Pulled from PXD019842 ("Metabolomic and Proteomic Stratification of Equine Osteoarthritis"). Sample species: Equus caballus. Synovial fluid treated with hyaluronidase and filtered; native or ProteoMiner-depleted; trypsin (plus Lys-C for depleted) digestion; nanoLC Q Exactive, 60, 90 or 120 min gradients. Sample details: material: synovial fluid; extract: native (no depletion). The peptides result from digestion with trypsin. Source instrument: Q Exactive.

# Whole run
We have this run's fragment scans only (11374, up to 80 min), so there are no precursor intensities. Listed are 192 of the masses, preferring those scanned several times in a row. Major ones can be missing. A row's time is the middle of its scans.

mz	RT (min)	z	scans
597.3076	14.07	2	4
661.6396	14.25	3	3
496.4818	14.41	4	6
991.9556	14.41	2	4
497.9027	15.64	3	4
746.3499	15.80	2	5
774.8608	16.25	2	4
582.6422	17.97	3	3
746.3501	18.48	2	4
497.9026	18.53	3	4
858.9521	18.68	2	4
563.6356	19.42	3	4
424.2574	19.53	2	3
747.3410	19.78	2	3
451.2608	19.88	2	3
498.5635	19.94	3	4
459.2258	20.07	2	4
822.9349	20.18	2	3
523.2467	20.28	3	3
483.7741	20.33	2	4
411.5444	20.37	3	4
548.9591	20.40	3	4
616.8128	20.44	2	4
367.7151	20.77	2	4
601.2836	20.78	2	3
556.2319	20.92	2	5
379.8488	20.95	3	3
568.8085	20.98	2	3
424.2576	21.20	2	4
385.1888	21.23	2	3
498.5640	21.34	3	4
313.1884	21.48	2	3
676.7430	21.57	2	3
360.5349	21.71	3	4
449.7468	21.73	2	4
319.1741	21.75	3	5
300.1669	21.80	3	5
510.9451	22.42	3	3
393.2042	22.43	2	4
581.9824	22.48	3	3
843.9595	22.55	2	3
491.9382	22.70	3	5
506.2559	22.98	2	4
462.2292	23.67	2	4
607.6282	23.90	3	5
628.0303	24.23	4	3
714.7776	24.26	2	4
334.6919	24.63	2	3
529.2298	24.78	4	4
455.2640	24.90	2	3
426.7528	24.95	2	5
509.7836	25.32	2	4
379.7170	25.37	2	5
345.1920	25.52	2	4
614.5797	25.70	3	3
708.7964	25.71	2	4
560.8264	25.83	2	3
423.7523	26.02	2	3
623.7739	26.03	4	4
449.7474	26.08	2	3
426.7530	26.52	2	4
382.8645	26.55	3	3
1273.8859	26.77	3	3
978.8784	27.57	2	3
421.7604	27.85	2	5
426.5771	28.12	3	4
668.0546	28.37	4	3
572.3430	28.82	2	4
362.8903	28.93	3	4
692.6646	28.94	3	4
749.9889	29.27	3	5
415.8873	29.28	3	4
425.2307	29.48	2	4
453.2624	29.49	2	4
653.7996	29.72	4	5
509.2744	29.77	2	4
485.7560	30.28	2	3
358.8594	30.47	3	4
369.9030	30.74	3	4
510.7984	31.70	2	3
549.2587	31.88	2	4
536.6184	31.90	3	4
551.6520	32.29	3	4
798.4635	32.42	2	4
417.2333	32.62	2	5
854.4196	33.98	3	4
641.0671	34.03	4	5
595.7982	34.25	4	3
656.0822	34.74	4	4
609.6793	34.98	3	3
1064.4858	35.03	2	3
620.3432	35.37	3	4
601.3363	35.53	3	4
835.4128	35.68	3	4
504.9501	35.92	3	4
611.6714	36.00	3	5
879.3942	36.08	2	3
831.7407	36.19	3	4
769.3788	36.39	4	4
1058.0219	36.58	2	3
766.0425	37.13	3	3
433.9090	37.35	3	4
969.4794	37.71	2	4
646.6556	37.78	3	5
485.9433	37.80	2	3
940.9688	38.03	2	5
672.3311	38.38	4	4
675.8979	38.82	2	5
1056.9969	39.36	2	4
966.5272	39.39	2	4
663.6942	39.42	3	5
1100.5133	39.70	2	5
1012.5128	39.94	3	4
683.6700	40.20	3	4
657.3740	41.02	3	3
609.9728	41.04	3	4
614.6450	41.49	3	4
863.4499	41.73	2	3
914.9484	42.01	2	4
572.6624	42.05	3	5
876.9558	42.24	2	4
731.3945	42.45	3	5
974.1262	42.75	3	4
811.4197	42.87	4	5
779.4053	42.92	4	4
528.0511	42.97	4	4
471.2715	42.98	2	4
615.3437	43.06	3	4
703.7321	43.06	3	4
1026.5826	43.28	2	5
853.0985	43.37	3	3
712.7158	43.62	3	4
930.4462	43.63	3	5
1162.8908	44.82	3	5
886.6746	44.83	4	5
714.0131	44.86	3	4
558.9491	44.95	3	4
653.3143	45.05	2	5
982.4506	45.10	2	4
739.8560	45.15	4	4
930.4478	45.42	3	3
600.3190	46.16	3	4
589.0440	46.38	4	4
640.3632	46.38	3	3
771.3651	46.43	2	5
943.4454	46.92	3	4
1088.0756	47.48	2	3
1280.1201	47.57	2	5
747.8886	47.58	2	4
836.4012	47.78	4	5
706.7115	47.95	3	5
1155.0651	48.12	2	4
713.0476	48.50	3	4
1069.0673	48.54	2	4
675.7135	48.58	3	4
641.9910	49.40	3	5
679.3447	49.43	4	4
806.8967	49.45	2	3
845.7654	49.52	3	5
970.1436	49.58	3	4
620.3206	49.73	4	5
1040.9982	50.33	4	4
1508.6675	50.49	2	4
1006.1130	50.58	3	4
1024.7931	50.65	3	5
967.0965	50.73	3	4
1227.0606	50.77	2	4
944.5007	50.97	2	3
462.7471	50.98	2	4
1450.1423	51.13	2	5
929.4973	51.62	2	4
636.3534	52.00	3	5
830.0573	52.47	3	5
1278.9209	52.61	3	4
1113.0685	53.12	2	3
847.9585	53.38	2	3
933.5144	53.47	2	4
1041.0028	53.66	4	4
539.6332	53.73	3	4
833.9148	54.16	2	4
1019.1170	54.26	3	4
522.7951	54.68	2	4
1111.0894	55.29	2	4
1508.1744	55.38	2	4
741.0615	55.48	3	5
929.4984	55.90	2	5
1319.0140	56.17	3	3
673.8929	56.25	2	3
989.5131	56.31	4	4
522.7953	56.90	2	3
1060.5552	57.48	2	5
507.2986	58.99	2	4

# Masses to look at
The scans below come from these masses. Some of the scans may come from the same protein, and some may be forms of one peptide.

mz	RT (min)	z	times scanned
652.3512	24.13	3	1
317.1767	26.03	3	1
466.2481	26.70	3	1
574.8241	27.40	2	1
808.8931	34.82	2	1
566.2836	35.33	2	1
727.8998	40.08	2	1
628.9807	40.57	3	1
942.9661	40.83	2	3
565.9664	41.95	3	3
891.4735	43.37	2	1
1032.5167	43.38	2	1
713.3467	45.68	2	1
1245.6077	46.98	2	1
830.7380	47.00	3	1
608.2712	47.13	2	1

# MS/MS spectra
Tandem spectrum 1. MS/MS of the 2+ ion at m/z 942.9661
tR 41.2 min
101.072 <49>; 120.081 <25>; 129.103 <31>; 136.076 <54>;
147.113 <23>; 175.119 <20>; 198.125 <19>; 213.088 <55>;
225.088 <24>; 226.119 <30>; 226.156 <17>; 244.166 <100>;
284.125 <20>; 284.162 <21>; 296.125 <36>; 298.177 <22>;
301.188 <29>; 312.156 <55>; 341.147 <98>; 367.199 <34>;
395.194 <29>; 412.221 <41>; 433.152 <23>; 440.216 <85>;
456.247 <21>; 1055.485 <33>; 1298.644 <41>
Matches:
#1 GQPGVM[Oxidation]GFPGPKGNDGAPGK as its M+1 isotope [low, 50%]
Ion assignments:
ion	m/z
immonium Q	101.07
y5-17	412.22
y14	1298.64
y1-18	129.10
y3	301.19
immonium F	120.08
y1	147.11
y3-17	284.16

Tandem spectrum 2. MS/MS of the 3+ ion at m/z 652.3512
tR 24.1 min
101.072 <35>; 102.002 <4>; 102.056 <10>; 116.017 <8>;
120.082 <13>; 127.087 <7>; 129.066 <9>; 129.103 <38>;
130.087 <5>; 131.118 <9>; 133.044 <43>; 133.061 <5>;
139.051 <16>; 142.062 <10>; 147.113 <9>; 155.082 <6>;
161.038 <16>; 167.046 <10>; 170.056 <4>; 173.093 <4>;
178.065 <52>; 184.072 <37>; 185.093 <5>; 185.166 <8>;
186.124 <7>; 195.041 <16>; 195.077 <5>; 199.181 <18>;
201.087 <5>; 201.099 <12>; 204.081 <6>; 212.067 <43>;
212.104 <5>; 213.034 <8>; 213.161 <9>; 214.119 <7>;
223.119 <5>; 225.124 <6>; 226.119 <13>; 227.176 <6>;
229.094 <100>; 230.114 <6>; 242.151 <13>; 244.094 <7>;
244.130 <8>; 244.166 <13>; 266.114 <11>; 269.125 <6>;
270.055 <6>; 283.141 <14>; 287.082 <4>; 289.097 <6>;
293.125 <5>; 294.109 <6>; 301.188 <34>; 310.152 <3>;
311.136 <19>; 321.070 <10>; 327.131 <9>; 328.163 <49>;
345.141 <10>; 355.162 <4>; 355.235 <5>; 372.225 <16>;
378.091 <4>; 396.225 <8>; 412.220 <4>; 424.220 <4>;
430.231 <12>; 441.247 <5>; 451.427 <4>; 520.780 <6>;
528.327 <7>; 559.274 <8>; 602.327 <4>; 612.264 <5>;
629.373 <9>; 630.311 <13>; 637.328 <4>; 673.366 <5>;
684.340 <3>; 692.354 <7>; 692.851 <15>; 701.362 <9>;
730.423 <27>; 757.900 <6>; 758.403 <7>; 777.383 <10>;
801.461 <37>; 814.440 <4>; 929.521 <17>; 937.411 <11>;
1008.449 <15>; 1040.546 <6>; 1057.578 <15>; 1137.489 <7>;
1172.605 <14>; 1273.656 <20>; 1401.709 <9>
Matches:
#1 NNVLIQTDQQATTRPQK [very high, 99%]
Ion assignments:
ion	m/z
b2	229.09
b3	328.16
b2-17	212.07
y1-18	129.10
y7	801.46
immonium Q	101.07
y6	730.42
y11	1273.66
b3-17	311.14
y8	929.52
y3	372.23
y12-17(2+)	692.85
y9	1057.58
y10	1172.61
a2	201.10
int. QTD	345.14
int. QTD-18	327.13
y5	629.37
y1	147.11
y12(2+)	701.36
y12	1401.71
y13(2+)+i	758.40
y4	528.33
y12-18(2+)	692.35
y13(2+)	757.90
y9-17(2+)	520.78
y9-17	1040.55
y1-17	130.09
b4	441.25
int. LIQ	355.24
b4-17	424.22
y11(2+)	637.33
y14(2+)	814.44
b3-18	310.15
Further peaks fit a co-eluting peptide: C[Carbamidomethyl]C[Carbamidomethyl]GAEDKEAC[Carbamidomethyl]FAEEGPK, charge 3, m/z 653.27; its peaks: y2 244.17, y3 301.19, b2 321.07, b3 378.09, y4 430.23, y5 559.27, y6 630.31, y7 777.38, y8 937.41, y9 1008.45, y10 1137.49

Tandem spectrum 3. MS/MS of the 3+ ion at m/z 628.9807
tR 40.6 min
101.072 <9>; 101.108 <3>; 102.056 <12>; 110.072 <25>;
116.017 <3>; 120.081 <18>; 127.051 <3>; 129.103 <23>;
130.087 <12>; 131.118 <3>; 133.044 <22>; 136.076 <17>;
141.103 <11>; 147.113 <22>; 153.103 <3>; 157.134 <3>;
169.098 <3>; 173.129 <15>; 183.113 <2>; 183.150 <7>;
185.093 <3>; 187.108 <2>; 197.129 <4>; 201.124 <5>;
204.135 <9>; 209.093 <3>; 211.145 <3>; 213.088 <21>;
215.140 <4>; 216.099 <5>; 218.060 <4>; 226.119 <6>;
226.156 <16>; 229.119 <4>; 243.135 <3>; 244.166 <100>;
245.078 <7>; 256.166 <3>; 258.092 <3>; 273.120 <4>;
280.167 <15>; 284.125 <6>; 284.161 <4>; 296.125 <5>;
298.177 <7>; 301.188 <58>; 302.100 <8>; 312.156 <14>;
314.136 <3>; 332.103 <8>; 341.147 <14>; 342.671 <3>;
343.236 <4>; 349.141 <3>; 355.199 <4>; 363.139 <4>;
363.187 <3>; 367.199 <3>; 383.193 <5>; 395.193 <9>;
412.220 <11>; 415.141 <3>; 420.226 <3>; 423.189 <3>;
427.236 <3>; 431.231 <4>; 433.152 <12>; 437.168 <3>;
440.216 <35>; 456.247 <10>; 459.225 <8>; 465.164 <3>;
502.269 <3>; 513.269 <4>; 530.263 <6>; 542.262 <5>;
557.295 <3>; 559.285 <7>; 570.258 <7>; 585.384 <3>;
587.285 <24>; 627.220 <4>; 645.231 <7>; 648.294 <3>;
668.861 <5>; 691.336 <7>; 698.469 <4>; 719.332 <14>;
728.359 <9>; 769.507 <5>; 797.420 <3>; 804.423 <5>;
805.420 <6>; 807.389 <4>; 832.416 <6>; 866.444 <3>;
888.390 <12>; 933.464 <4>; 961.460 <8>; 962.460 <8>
Matches: unknown

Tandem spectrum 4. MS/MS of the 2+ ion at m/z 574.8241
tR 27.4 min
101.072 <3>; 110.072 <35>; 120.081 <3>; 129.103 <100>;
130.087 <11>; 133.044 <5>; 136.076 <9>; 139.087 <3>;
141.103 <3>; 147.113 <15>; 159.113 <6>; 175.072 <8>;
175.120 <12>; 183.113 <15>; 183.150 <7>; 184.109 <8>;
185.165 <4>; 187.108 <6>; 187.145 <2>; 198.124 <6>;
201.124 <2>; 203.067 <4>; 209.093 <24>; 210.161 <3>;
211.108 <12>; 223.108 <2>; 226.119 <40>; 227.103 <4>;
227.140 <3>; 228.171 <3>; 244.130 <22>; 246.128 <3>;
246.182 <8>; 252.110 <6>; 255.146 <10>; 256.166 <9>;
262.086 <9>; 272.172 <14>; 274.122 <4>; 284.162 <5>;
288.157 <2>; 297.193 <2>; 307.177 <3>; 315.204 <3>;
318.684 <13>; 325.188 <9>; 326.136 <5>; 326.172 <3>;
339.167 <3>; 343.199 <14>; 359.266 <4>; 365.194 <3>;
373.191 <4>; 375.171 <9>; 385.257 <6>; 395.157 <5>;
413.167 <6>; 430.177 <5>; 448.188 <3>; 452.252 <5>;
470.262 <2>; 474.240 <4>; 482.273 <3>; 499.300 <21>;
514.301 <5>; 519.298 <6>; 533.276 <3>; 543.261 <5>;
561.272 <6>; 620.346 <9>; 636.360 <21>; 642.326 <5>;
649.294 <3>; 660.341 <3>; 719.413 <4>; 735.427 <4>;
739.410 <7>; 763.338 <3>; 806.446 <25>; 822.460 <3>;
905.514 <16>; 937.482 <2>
Matches:
#1 SGVALTTC[Carbamidomethyl]LVK [very high, 99%]
Ion assignments:
ion	m/z
y1-18	129.10
b3-18	226.12
b3	244.13
y8	905.51
y1	147.11
y1-17	130.09
y5	620.35
y2	246.18
y4	519.30
immonium C(cam)	133.04
y3	359.27
y2-18	228.17

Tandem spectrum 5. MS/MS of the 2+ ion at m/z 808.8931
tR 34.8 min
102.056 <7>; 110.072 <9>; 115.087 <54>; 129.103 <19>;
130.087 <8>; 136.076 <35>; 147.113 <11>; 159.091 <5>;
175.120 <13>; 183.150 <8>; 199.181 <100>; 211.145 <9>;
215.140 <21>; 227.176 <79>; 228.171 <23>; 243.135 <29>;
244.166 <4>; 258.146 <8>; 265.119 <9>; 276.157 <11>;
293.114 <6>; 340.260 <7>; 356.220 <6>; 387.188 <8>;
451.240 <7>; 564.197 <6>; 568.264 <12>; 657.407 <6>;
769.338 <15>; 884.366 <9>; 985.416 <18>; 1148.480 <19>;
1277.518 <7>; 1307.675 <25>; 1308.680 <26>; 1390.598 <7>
Matches:
#1 LLLEYTDSNYEEK [very high, 99%]
Ion assignments:
ion	m/z
a2	199.18
b2	227.18
immonium Y	136.08
int. LE	243.14
int. LE-28	215.14
y1-18	129.10
y9	1148.48
y8	985.42
y6	769.34
y4	568.26
y1	147.11
y2	276.16
y7	884.37
int. YT	265.12
y1-17	130.09
y2-18	258.15
y3-18	387.19
b3	340.26
y10	1277.52
immonium E	102.06
y11	1390.60
int. EY	293.11
int. LLE	356.22

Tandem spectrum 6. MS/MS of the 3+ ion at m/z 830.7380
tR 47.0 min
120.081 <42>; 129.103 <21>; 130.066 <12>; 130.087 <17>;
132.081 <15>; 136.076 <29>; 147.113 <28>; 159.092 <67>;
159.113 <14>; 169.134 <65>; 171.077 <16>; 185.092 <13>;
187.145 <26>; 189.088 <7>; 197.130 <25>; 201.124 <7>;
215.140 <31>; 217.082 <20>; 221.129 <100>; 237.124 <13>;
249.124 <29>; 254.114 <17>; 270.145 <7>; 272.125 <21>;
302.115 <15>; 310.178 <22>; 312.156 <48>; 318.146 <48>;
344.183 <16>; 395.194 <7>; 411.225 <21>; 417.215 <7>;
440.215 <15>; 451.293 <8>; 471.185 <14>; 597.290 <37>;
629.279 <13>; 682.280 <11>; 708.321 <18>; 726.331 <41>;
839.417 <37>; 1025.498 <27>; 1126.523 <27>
Matches:
#1 TFSVTSTLPVDTTDWIEGETYK [high, 90%]
Ion assignments:
ion	m/z
a2	221.13
immonium W	159.09
int. PV-28	169.13
int. PVD	312.16
b3-18	318.15
immonium F	120.08
y6	726.33
y5	597.29
y7	839.42
int. TL	215.14
immonium Y	136.08
b2	249.12
y1	147.11
y8	1025.50
int. TL-28	187.15
int. PV	197.13
y2	310.18
y1-18	129.10
y3	411.23
int. DT	217.08
y6-18	708.32
y1-17	130.09
int. TS-18	171.08
int. DW	302.12
int. PVDTTD	629.28
int. TS	189.09
b4-18	417.22
int. VT	201.12

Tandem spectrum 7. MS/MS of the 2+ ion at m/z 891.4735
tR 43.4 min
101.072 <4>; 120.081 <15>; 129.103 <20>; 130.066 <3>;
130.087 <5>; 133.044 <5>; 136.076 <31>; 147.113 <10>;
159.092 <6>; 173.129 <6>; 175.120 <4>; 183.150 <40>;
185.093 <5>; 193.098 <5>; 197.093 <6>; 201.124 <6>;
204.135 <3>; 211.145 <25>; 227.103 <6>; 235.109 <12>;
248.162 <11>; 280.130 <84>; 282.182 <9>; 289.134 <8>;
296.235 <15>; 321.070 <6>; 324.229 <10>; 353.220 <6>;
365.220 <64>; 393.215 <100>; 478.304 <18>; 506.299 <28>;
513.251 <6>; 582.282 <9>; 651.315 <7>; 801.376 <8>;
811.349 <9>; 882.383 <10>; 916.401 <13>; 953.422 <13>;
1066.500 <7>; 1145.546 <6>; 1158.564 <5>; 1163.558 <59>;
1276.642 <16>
Matches:
#1 [Gln->pyro-Glu]-QAPLILPLAAC[Carbamidomethyl]C[Carbamidomethyl]KDTK [very high, 99%]
Ion assignments:
ion	m/z
b4	393.22
b3	280.13
a4	365.22
y10	1163.56
int. PL-28	183.15
b5	506.30
int. PL	211.15
y1-18	129.10
a5	478.30
y11	1276.64
y8	953.42
y2	248.16
y7	882.38
y1	147.11
int. PLI	324.23
y10(2+)	582.28
int. APL	282.18
y6	811.35
int. C[Carbamidomethyl]K	289.13
y9	1066.50
y5	651.32
int. PLAA	353.22
int. PLAAC[Carbamidomethyl]	513.25
int. C[Carbamidomethyl]C[Carbamidomethyl]	321.07
y10-18	1145.55
y1-17	130.09
immonium C(cam)	133.04
immonium Q	101.07

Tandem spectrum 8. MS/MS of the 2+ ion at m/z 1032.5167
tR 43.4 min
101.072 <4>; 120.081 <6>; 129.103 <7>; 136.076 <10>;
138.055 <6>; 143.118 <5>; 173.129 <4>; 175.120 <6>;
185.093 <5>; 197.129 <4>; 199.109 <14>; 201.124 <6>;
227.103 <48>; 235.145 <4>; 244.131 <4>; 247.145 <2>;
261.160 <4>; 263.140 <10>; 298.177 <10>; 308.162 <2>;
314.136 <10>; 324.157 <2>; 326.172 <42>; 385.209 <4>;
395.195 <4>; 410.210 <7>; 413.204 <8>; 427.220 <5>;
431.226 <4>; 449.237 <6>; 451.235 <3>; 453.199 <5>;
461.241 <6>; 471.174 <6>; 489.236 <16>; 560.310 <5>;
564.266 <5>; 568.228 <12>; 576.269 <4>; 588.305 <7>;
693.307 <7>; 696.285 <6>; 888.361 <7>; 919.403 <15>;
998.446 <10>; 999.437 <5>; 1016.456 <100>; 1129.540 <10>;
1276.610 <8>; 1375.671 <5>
Matches:
#1 LSPEVYVFLPPEEDQSSK [very high, 99%]
Ion assignments:
ion	m/z
y9	1016.46
int. PE	227.10
int. PEV	326.17
int. PEVY	489.24
y8	919.40
int. PE-28	199.11
int. PPEED	568.23
int. SPE	314.14
int. VY	263.14
y10	1129.54
y9-18	998.45
immonium Y	136.08
b3	298.18
int. SPEV	413.20
y11	1276.61
y6	693.31
int. YVF	410.21
int. PEVYV	588.31
y1-18	129.10
y4	449.24
b2	201.12
int. PPEEDQ	696.29
immonium F	120.08
int. PEED	471.17
y9-17	999.44
y5	564.27
b4	427.22
int. PPEE	453.20
y12	1375.67
int. SP	185.09
y4-18	431.23
int. FL	261.16
immonium Q	101.07
int. VY-28	235.15
a2	173.13
int. PPE	324.16
int. VF	247.15
int. PEV-18	308.16

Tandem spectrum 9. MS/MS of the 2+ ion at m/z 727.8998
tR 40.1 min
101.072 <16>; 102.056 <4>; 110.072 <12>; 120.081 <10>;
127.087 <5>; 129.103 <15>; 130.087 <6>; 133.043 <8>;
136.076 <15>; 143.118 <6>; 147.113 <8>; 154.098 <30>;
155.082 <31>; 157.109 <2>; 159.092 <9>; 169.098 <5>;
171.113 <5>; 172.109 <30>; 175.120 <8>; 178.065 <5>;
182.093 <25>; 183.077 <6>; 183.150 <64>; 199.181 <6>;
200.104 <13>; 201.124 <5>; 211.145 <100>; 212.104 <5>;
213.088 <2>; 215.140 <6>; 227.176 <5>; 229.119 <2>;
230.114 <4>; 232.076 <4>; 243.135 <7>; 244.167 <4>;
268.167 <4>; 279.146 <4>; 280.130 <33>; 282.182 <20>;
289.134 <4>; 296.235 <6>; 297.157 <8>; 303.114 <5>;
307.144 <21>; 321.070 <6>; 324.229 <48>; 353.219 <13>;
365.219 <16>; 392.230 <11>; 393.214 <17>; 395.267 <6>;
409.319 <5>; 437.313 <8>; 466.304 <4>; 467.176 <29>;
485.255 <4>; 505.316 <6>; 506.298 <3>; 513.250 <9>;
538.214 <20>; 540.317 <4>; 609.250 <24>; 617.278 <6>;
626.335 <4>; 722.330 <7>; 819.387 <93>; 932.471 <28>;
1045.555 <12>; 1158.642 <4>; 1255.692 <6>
Matches:
#1 QAPLILPLAAC[Carbamidomethyl]C[Carbamidomethyl]K [very high, 99%]
Ion assignments:
ion	m/z
int. PL	211.15
y7	819.39
int. PL-28	183.15
int. PLI	324.23
b3-17	280.13
a2	172.11
y3	467.18
y8	932.47
b2-18	182.09
y5	609.25
y2	307.14
y4	538.21
int. APL	282.18
b4-17	393.21
a1	101.07
y1-18	129.10
int. PLAA	353.22
b2	200.10
y9	1045.56
b4-18	392.23
int. PLAAC[Carbamidomethyl]	513.25
y1	147.11
int. PLIL	437.31
b3	297.16
immonium C(cam)	133.04
y6	722.33
b2-17	183.08
int. LI-28	199.18
int. C[Carbamidomethyl]C[Carbamidomethyl]	321.07
y1-17	130.09
int. APLI	395.27
y11	1255.69
b5-18	505.32
int. LI	227.18
int. AP	169.10
int. AAC[Carbamidomethyl]	303.11
b3-18	279.15
int. AC[Carbamidomethyl]	232.08
y2-18	289.13
y10	1158.64
b5-17	506.30

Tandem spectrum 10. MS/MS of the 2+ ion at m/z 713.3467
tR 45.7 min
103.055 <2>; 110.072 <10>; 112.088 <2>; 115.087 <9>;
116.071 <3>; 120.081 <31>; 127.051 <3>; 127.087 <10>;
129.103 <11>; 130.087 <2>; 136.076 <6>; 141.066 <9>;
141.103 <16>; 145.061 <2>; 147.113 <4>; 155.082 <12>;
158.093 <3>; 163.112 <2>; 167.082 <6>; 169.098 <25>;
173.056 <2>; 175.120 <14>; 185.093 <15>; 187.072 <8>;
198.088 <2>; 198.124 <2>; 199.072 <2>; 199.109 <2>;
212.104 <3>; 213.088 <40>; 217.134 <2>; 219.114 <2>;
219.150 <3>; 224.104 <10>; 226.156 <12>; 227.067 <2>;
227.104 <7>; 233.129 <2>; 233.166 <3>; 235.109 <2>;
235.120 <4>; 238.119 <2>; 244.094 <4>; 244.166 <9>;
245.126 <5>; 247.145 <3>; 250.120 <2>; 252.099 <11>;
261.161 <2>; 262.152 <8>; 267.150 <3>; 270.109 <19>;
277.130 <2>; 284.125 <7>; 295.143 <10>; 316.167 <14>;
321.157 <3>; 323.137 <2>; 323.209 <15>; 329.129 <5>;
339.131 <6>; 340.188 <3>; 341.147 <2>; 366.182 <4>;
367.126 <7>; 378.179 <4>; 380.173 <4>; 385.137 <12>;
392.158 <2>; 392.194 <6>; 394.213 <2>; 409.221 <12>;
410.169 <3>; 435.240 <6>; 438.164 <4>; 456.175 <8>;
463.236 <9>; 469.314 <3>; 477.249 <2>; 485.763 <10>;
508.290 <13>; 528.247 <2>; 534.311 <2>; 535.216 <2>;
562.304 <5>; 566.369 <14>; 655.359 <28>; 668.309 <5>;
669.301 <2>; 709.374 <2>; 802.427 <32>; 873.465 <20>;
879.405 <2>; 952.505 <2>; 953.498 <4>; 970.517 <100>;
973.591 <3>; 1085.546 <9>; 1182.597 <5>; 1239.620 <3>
Matches:
#1 AN[Deamidated]GPDPAFFVFSR [very high, 98%]
Ion assignments:
ion	m/z
y8	970.52
int. PD	213.09
y6	802.43
immonium F	120.08
y5	655.36
int. PA	169.10
y7	873.47
int. N[Deamidated]GP	270.11
int. PA-28	141.10
int. PD-28	185.09
y1	175.12
int. PAF	316.17
y4	508.29
int. GP	155.08
y3	409.22
int. N[Deamidated]GPD	385.14
int. GP-28	127.09
int. FF	295.14
y8(2+)	485.76
y9	1085.55
int. PAFF	463.24
b5	456.18
y2	262.15
b2	187.07
int. DPA	284.13
y3-17	392.19
y2-17	245.13
int. PAFFV	562.30
y10	1182.60
b3	244.09
y8-17	953.50
b5-18	438.16
int. AFF	366.18
y1-17	158.09
y11	1239.62
int. FV-28	219.15
int. FV	247.15
int. FF-28	267.15
immonium R-17	112.09
y8-18	952.51
int. FFV	394.21
int. N[Deamidated]G-28	145.06
b4-18	323.14
b4	341.15
int. AF	219.11
b6-18	535.22
b3-17	227.07
int. PAFFVF	709.37
int. FS	235.11
int. N[Deamidated]G	173.06
y8-17(2+)	477.25
int. PDPAF	528.25

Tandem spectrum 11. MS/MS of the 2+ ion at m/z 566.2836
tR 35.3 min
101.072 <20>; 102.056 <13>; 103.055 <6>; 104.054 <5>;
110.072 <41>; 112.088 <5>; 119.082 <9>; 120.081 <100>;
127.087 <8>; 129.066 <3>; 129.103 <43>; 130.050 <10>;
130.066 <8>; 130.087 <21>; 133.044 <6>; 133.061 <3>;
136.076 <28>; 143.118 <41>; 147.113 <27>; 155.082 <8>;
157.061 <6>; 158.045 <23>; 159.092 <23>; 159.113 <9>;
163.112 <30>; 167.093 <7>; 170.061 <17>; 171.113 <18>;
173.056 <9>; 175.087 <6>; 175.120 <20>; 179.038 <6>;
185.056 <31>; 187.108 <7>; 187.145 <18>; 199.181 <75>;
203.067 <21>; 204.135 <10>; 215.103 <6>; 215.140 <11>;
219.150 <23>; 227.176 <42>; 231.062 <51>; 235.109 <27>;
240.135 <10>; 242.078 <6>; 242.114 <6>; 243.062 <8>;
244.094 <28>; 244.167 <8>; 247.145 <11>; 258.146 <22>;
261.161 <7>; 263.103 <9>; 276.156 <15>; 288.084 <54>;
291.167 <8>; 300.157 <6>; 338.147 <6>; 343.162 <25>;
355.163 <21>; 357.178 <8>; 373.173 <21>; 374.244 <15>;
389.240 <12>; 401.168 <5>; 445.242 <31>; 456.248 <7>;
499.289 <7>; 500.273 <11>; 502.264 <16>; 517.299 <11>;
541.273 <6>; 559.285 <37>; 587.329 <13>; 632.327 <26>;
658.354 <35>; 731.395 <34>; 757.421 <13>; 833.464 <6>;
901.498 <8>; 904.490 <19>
Matches: unassigned

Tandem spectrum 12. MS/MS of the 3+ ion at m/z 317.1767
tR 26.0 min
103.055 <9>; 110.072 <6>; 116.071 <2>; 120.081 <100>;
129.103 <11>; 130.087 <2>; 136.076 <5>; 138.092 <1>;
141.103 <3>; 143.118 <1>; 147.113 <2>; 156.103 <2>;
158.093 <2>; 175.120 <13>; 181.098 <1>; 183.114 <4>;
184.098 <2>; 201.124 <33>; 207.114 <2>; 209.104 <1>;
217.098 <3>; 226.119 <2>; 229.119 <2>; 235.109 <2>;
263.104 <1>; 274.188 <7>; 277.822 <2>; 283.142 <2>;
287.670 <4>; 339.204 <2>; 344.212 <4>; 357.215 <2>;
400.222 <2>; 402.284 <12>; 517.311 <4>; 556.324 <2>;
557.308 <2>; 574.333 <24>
Matches:
#1 FDLGDKVR [very high, 99%]
Ion assignments:
ion	m/z
immonium F	120.08
int. DL-28	201.12
y5	574.33
y1	175.12
y3	402.28
y2	274.19
y6(2+)	344.21
y4	517.31
y5(2+)	287.67
y5-17	557.31
y1-17	158.09
int. GDKV	400.22
int. DL	229.12
a2	235.11
y5-18	556.32
b2	263.10

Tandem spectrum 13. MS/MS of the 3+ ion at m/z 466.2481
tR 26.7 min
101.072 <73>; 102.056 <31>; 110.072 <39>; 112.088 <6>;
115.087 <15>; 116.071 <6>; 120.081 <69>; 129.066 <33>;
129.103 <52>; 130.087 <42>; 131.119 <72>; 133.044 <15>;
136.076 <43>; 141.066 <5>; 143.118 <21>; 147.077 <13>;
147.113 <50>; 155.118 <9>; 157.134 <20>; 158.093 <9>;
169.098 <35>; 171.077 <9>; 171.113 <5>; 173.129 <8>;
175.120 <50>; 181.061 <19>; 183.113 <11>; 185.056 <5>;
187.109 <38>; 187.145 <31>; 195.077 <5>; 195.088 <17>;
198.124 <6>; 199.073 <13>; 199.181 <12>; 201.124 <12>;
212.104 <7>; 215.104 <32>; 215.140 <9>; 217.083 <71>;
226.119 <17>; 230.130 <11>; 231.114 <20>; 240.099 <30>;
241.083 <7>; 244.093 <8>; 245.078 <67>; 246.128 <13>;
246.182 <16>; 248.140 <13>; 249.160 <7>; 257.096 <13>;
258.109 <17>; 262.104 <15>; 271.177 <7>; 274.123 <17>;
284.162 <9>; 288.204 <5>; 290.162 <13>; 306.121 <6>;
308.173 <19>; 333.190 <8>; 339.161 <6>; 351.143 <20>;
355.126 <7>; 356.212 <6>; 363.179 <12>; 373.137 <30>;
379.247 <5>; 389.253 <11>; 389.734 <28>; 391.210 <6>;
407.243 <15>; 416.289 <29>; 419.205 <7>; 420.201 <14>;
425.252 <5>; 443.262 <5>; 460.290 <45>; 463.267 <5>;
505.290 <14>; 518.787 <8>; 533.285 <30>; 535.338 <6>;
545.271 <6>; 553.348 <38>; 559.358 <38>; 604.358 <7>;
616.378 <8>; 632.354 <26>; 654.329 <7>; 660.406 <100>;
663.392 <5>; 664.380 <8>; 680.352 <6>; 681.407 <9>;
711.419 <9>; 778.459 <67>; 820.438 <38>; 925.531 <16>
Matches:
#1 VDEQFPQHGLVK [very high, 99%]
Ion assignments:
ion	m/z
immonium Q	101.07
immonium F	120.08
y7	778.46
y1-18	129.10
y1	147.11
y1-17	130.09
immonium H	110.07
a2	187.11
y5	553.35
b2	215.10
immonium E	102.06
int. DEQ	373.14
int. PQHGL	533.29
y4	416.29
y7(2+)	389.73
int. PQHGLV	632.35
int. HGL	308.17
y8	925.53
y2	246.18
int. HGLV	407.24
int. PQHG	420.20
int. PQH	363.18
y6	681.41
y6-17	664.38
y9-17(2+)	518.79
int. DEQ-18	355.13
y8(2+)	463.27

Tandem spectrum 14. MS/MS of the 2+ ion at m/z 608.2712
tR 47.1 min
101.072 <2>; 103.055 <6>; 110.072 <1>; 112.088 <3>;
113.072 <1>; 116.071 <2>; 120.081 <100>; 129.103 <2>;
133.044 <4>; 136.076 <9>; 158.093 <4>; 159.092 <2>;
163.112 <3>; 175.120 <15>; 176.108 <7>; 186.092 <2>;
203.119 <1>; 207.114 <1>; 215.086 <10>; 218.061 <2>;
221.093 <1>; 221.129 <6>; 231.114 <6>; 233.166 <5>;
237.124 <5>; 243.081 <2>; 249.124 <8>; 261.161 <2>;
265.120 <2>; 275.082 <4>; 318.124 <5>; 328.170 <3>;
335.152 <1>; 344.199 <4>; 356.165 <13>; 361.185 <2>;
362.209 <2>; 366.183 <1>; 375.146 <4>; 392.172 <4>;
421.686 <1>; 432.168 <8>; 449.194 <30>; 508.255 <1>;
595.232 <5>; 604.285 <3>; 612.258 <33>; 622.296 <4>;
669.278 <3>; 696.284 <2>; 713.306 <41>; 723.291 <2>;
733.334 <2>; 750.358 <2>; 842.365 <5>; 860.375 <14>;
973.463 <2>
Matches:
#1 C[Pyro-carbamidomethyl]VLFTYGGC[Carbamidomethyl]R [moderate, 75%]
Ion assignments:
ion	m/z
immonium F	120.08
y6	713.31
y5	612.26
y4	449.19
y1	175.12
y7	860.38
b3	356.17
a2	215.09
immonium Y	136.08
y4-17	432.17
int. FT	249.12
int. FT-18	231.11
int. FT-28	221.13
y2-17	318.12
y5-17	595.23
y7-18	842.37
int. LF-28	233.17
int. TY-28	237.12
y1-17	158.09
int. LFT-18	344.20
y3	392.17
immonium C(cam)	133.04
int. GGC[Carbamidomethyl]	275.08
y3-17	375.15
a3	328.17
b5	604.29
immonium R-17	112.09
int. GC[Carbamidomethyl]	218.06
int. LF	261.16
b2	243.08
int. LFT	362.21
y8	973.46
int. TY	265.12
y6-17	696.28
y2	335.15
y7-18(2+)	421.69
int. YG	221.09

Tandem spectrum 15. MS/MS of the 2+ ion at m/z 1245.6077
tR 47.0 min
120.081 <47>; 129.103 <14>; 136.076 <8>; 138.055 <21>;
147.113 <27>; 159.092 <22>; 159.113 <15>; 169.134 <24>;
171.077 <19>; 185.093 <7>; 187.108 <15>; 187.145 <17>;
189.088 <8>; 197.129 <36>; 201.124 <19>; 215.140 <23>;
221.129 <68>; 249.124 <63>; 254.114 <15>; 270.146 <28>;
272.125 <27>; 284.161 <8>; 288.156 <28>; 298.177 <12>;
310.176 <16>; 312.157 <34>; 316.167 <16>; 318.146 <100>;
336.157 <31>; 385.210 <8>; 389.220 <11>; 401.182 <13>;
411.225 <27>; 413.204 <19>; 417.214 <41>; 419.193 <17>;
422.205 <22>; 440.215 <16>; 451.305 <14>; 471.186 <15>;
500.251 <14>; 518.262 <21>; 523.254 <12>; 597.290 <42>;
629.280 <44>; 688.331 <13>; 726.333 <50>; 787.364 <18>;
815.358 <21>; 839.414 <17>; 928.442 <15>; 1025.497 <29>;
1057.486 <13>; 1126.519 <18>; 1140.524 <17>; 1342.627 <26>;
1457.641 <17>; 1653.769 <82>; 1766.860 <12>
The same neutral mass as scan 6, at another charge and at about the same time. The peaks in common include scan 6's b2, y1, y2, y3, y5, y6, y7 and y8.
Matches:
#1 TFSVTSTLPVDTTDWIEGETYK [very high, 99%]
Ion assignments:
ion	m/z
b3-18	318.15
y14	1653.77
a2	221.13
b2	249.12
y6	726.33
immonium F	120.08
int. PVDTTD	629.28
y5	597.29
b4-18	417.21
int. PV	197.13
int. PVD	312.16
b3	336.16
y8	1025.50
int. SVT	288.16
int. SVT-18	270.15
y1	147.11
y3	411.23
y11	1342.63
int. PV-28	169.13
int. TL	215.14
immonium W	159.09
b5-18	518.26
int. PVDT	413.20
int. VT	201.12
int. TS-18	171.08
y7	839.41
int. TL-28	187.15
y12	1457.64
y9	1140.52
y2	310.18
int. SV	187.11
int. SV-28	159.11
y1-18	129.10
y15	1766.86
immonium Y	136.08
int. TS	189.09

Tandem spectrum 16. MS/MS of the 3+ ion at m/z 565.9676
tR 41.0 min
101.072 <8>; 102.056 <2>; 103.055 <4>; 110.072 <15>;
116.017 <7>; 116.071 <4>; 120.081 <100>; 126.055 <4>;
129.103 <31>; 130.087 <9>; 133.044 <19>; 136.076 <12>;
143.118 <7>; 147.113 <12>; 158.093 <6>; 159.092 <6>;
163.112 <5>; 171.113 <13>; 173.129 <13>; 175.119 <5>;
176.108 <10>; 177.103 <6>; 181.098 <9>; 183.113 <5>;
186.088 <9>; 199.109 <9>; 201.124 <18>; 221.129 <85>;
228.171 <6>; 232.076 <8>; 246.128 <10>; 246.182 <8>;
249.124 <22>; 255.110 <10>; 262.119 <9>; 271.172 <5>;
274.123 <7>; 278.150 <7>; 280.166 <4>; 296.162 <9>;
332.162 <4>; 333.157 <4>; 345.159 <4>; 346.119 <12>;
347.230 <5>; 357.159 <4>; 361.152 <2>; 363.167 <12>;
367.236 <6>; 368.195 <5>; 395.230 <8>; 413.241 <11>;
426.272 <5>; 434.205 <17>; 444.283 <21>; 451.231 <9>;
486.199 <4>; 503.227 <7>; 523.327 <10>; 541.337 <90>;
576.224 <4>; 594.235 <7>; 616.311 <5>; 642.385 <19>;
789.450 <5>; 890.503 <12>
Matches:
#1 TFNAC[Carbamidomethyl]IVTFTPPTVK [very high, 99%]
Ion assignments:
ion	m/z
immonium F	120.08
y5	541.34
a2	221.13
y1-18	129.10
b2	249.12
y4	444.28
immonium C(cam)	133.04
y6	642.39
int. VT	201.12
b4	434.21
int. TP-28	171.11
int. VT-28	173.13
int. NAC[Carbamidomethyl]	346.12
y8	890.50
y1	147.11
b3	363.17
y5-18	523.33
int. C[Carbamidomethyl]I-28	246.13
int. FN	262.12
int. TP-18	181.10
int. TPP	296.16
int. TP	199.11
y1-17	130.09
int. NA	186.09
int. AC[Carbamidomethyl]	232.08
y2	246.18
y7(2+)	395.23
int. TPP-18	278.15
int. C[Carbamidomethyl]I	274.12
b5	594.24
int. NA-28	158.09
y2-18	228.17
y7	789.45
y4-18	426.27
y3	347.23
y5(2+)	271.17
int. VT-18	183.11
int. FNA	333.16
b5-18	576.22
b3-18	345.16

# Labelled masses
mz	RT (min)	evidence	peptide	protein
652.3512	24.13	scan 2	NNVLIQTDQQATTRPQK	IGHE
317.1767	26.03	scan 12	FDLGDKVR	Complement C2 (A0A3Q2IDE0)
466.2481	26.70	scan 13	VDEQFPQHGLVK	IGHE
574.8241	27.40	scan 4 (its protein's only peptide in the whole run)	SGVALTTC[Carbamidomethyl]LVK	Carboxylic ester hydrolase (A0A9L0RRU9) (rests on one peptide)
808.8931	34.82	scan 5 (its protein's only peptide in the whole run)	LLLEYTDSNYEEK	Glutathione S-transferase (A0A3Q2I9R9) (rests on one peptide)
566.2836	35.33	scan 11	no label	-
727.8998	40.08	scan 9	QAPLILPLAAC[Carbamidomethyl]C[Carbamidomethyl]K	IGHE
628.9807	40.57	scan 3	no label	-
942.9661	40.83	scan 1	GQPGVM[Oxidation]GFPGPKGNDGAPGK as its M+1 isotope (uncertain)	-
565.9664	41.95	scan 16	TFNAC[Carbamidomethyl]IVTFTPPTVK	IGHE
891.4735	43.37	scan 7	[Gln->pyro-Glu]-QAPLILPLAAC[Carbamidomethyl]C[Carbamidomethyl]KDTK	IGHE
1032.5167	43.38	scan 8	LSPEVYVFLPPEEDQSSK	IGHE
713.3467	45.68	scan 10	AN[Deamidated]GPDPAFFVFSR	IGHE
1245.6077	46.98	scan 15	TFSVTSTLPVDTTDWIEGETYK	IGHE
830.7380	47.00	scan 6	TFSVTSTLPVDTTDWIEGETYK	IGHE
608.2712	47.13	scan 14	C[Pyro-carbamidomethyl]VLFTYGGC[Carbamidomethyl]R (uncertain)	AMBP, if the peptide is right

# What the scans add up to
- Scans 2, 6, 7, 8, 9, 10, 13, 15 and 16: 8 peptides of Immunoglobulin heavy constant epsilon (IGHE, A0A9L0S2W4). These scans cover residues 14-29, 105-119, 160-171, 281-302, 326-343 and 367-396 of its 504 residues.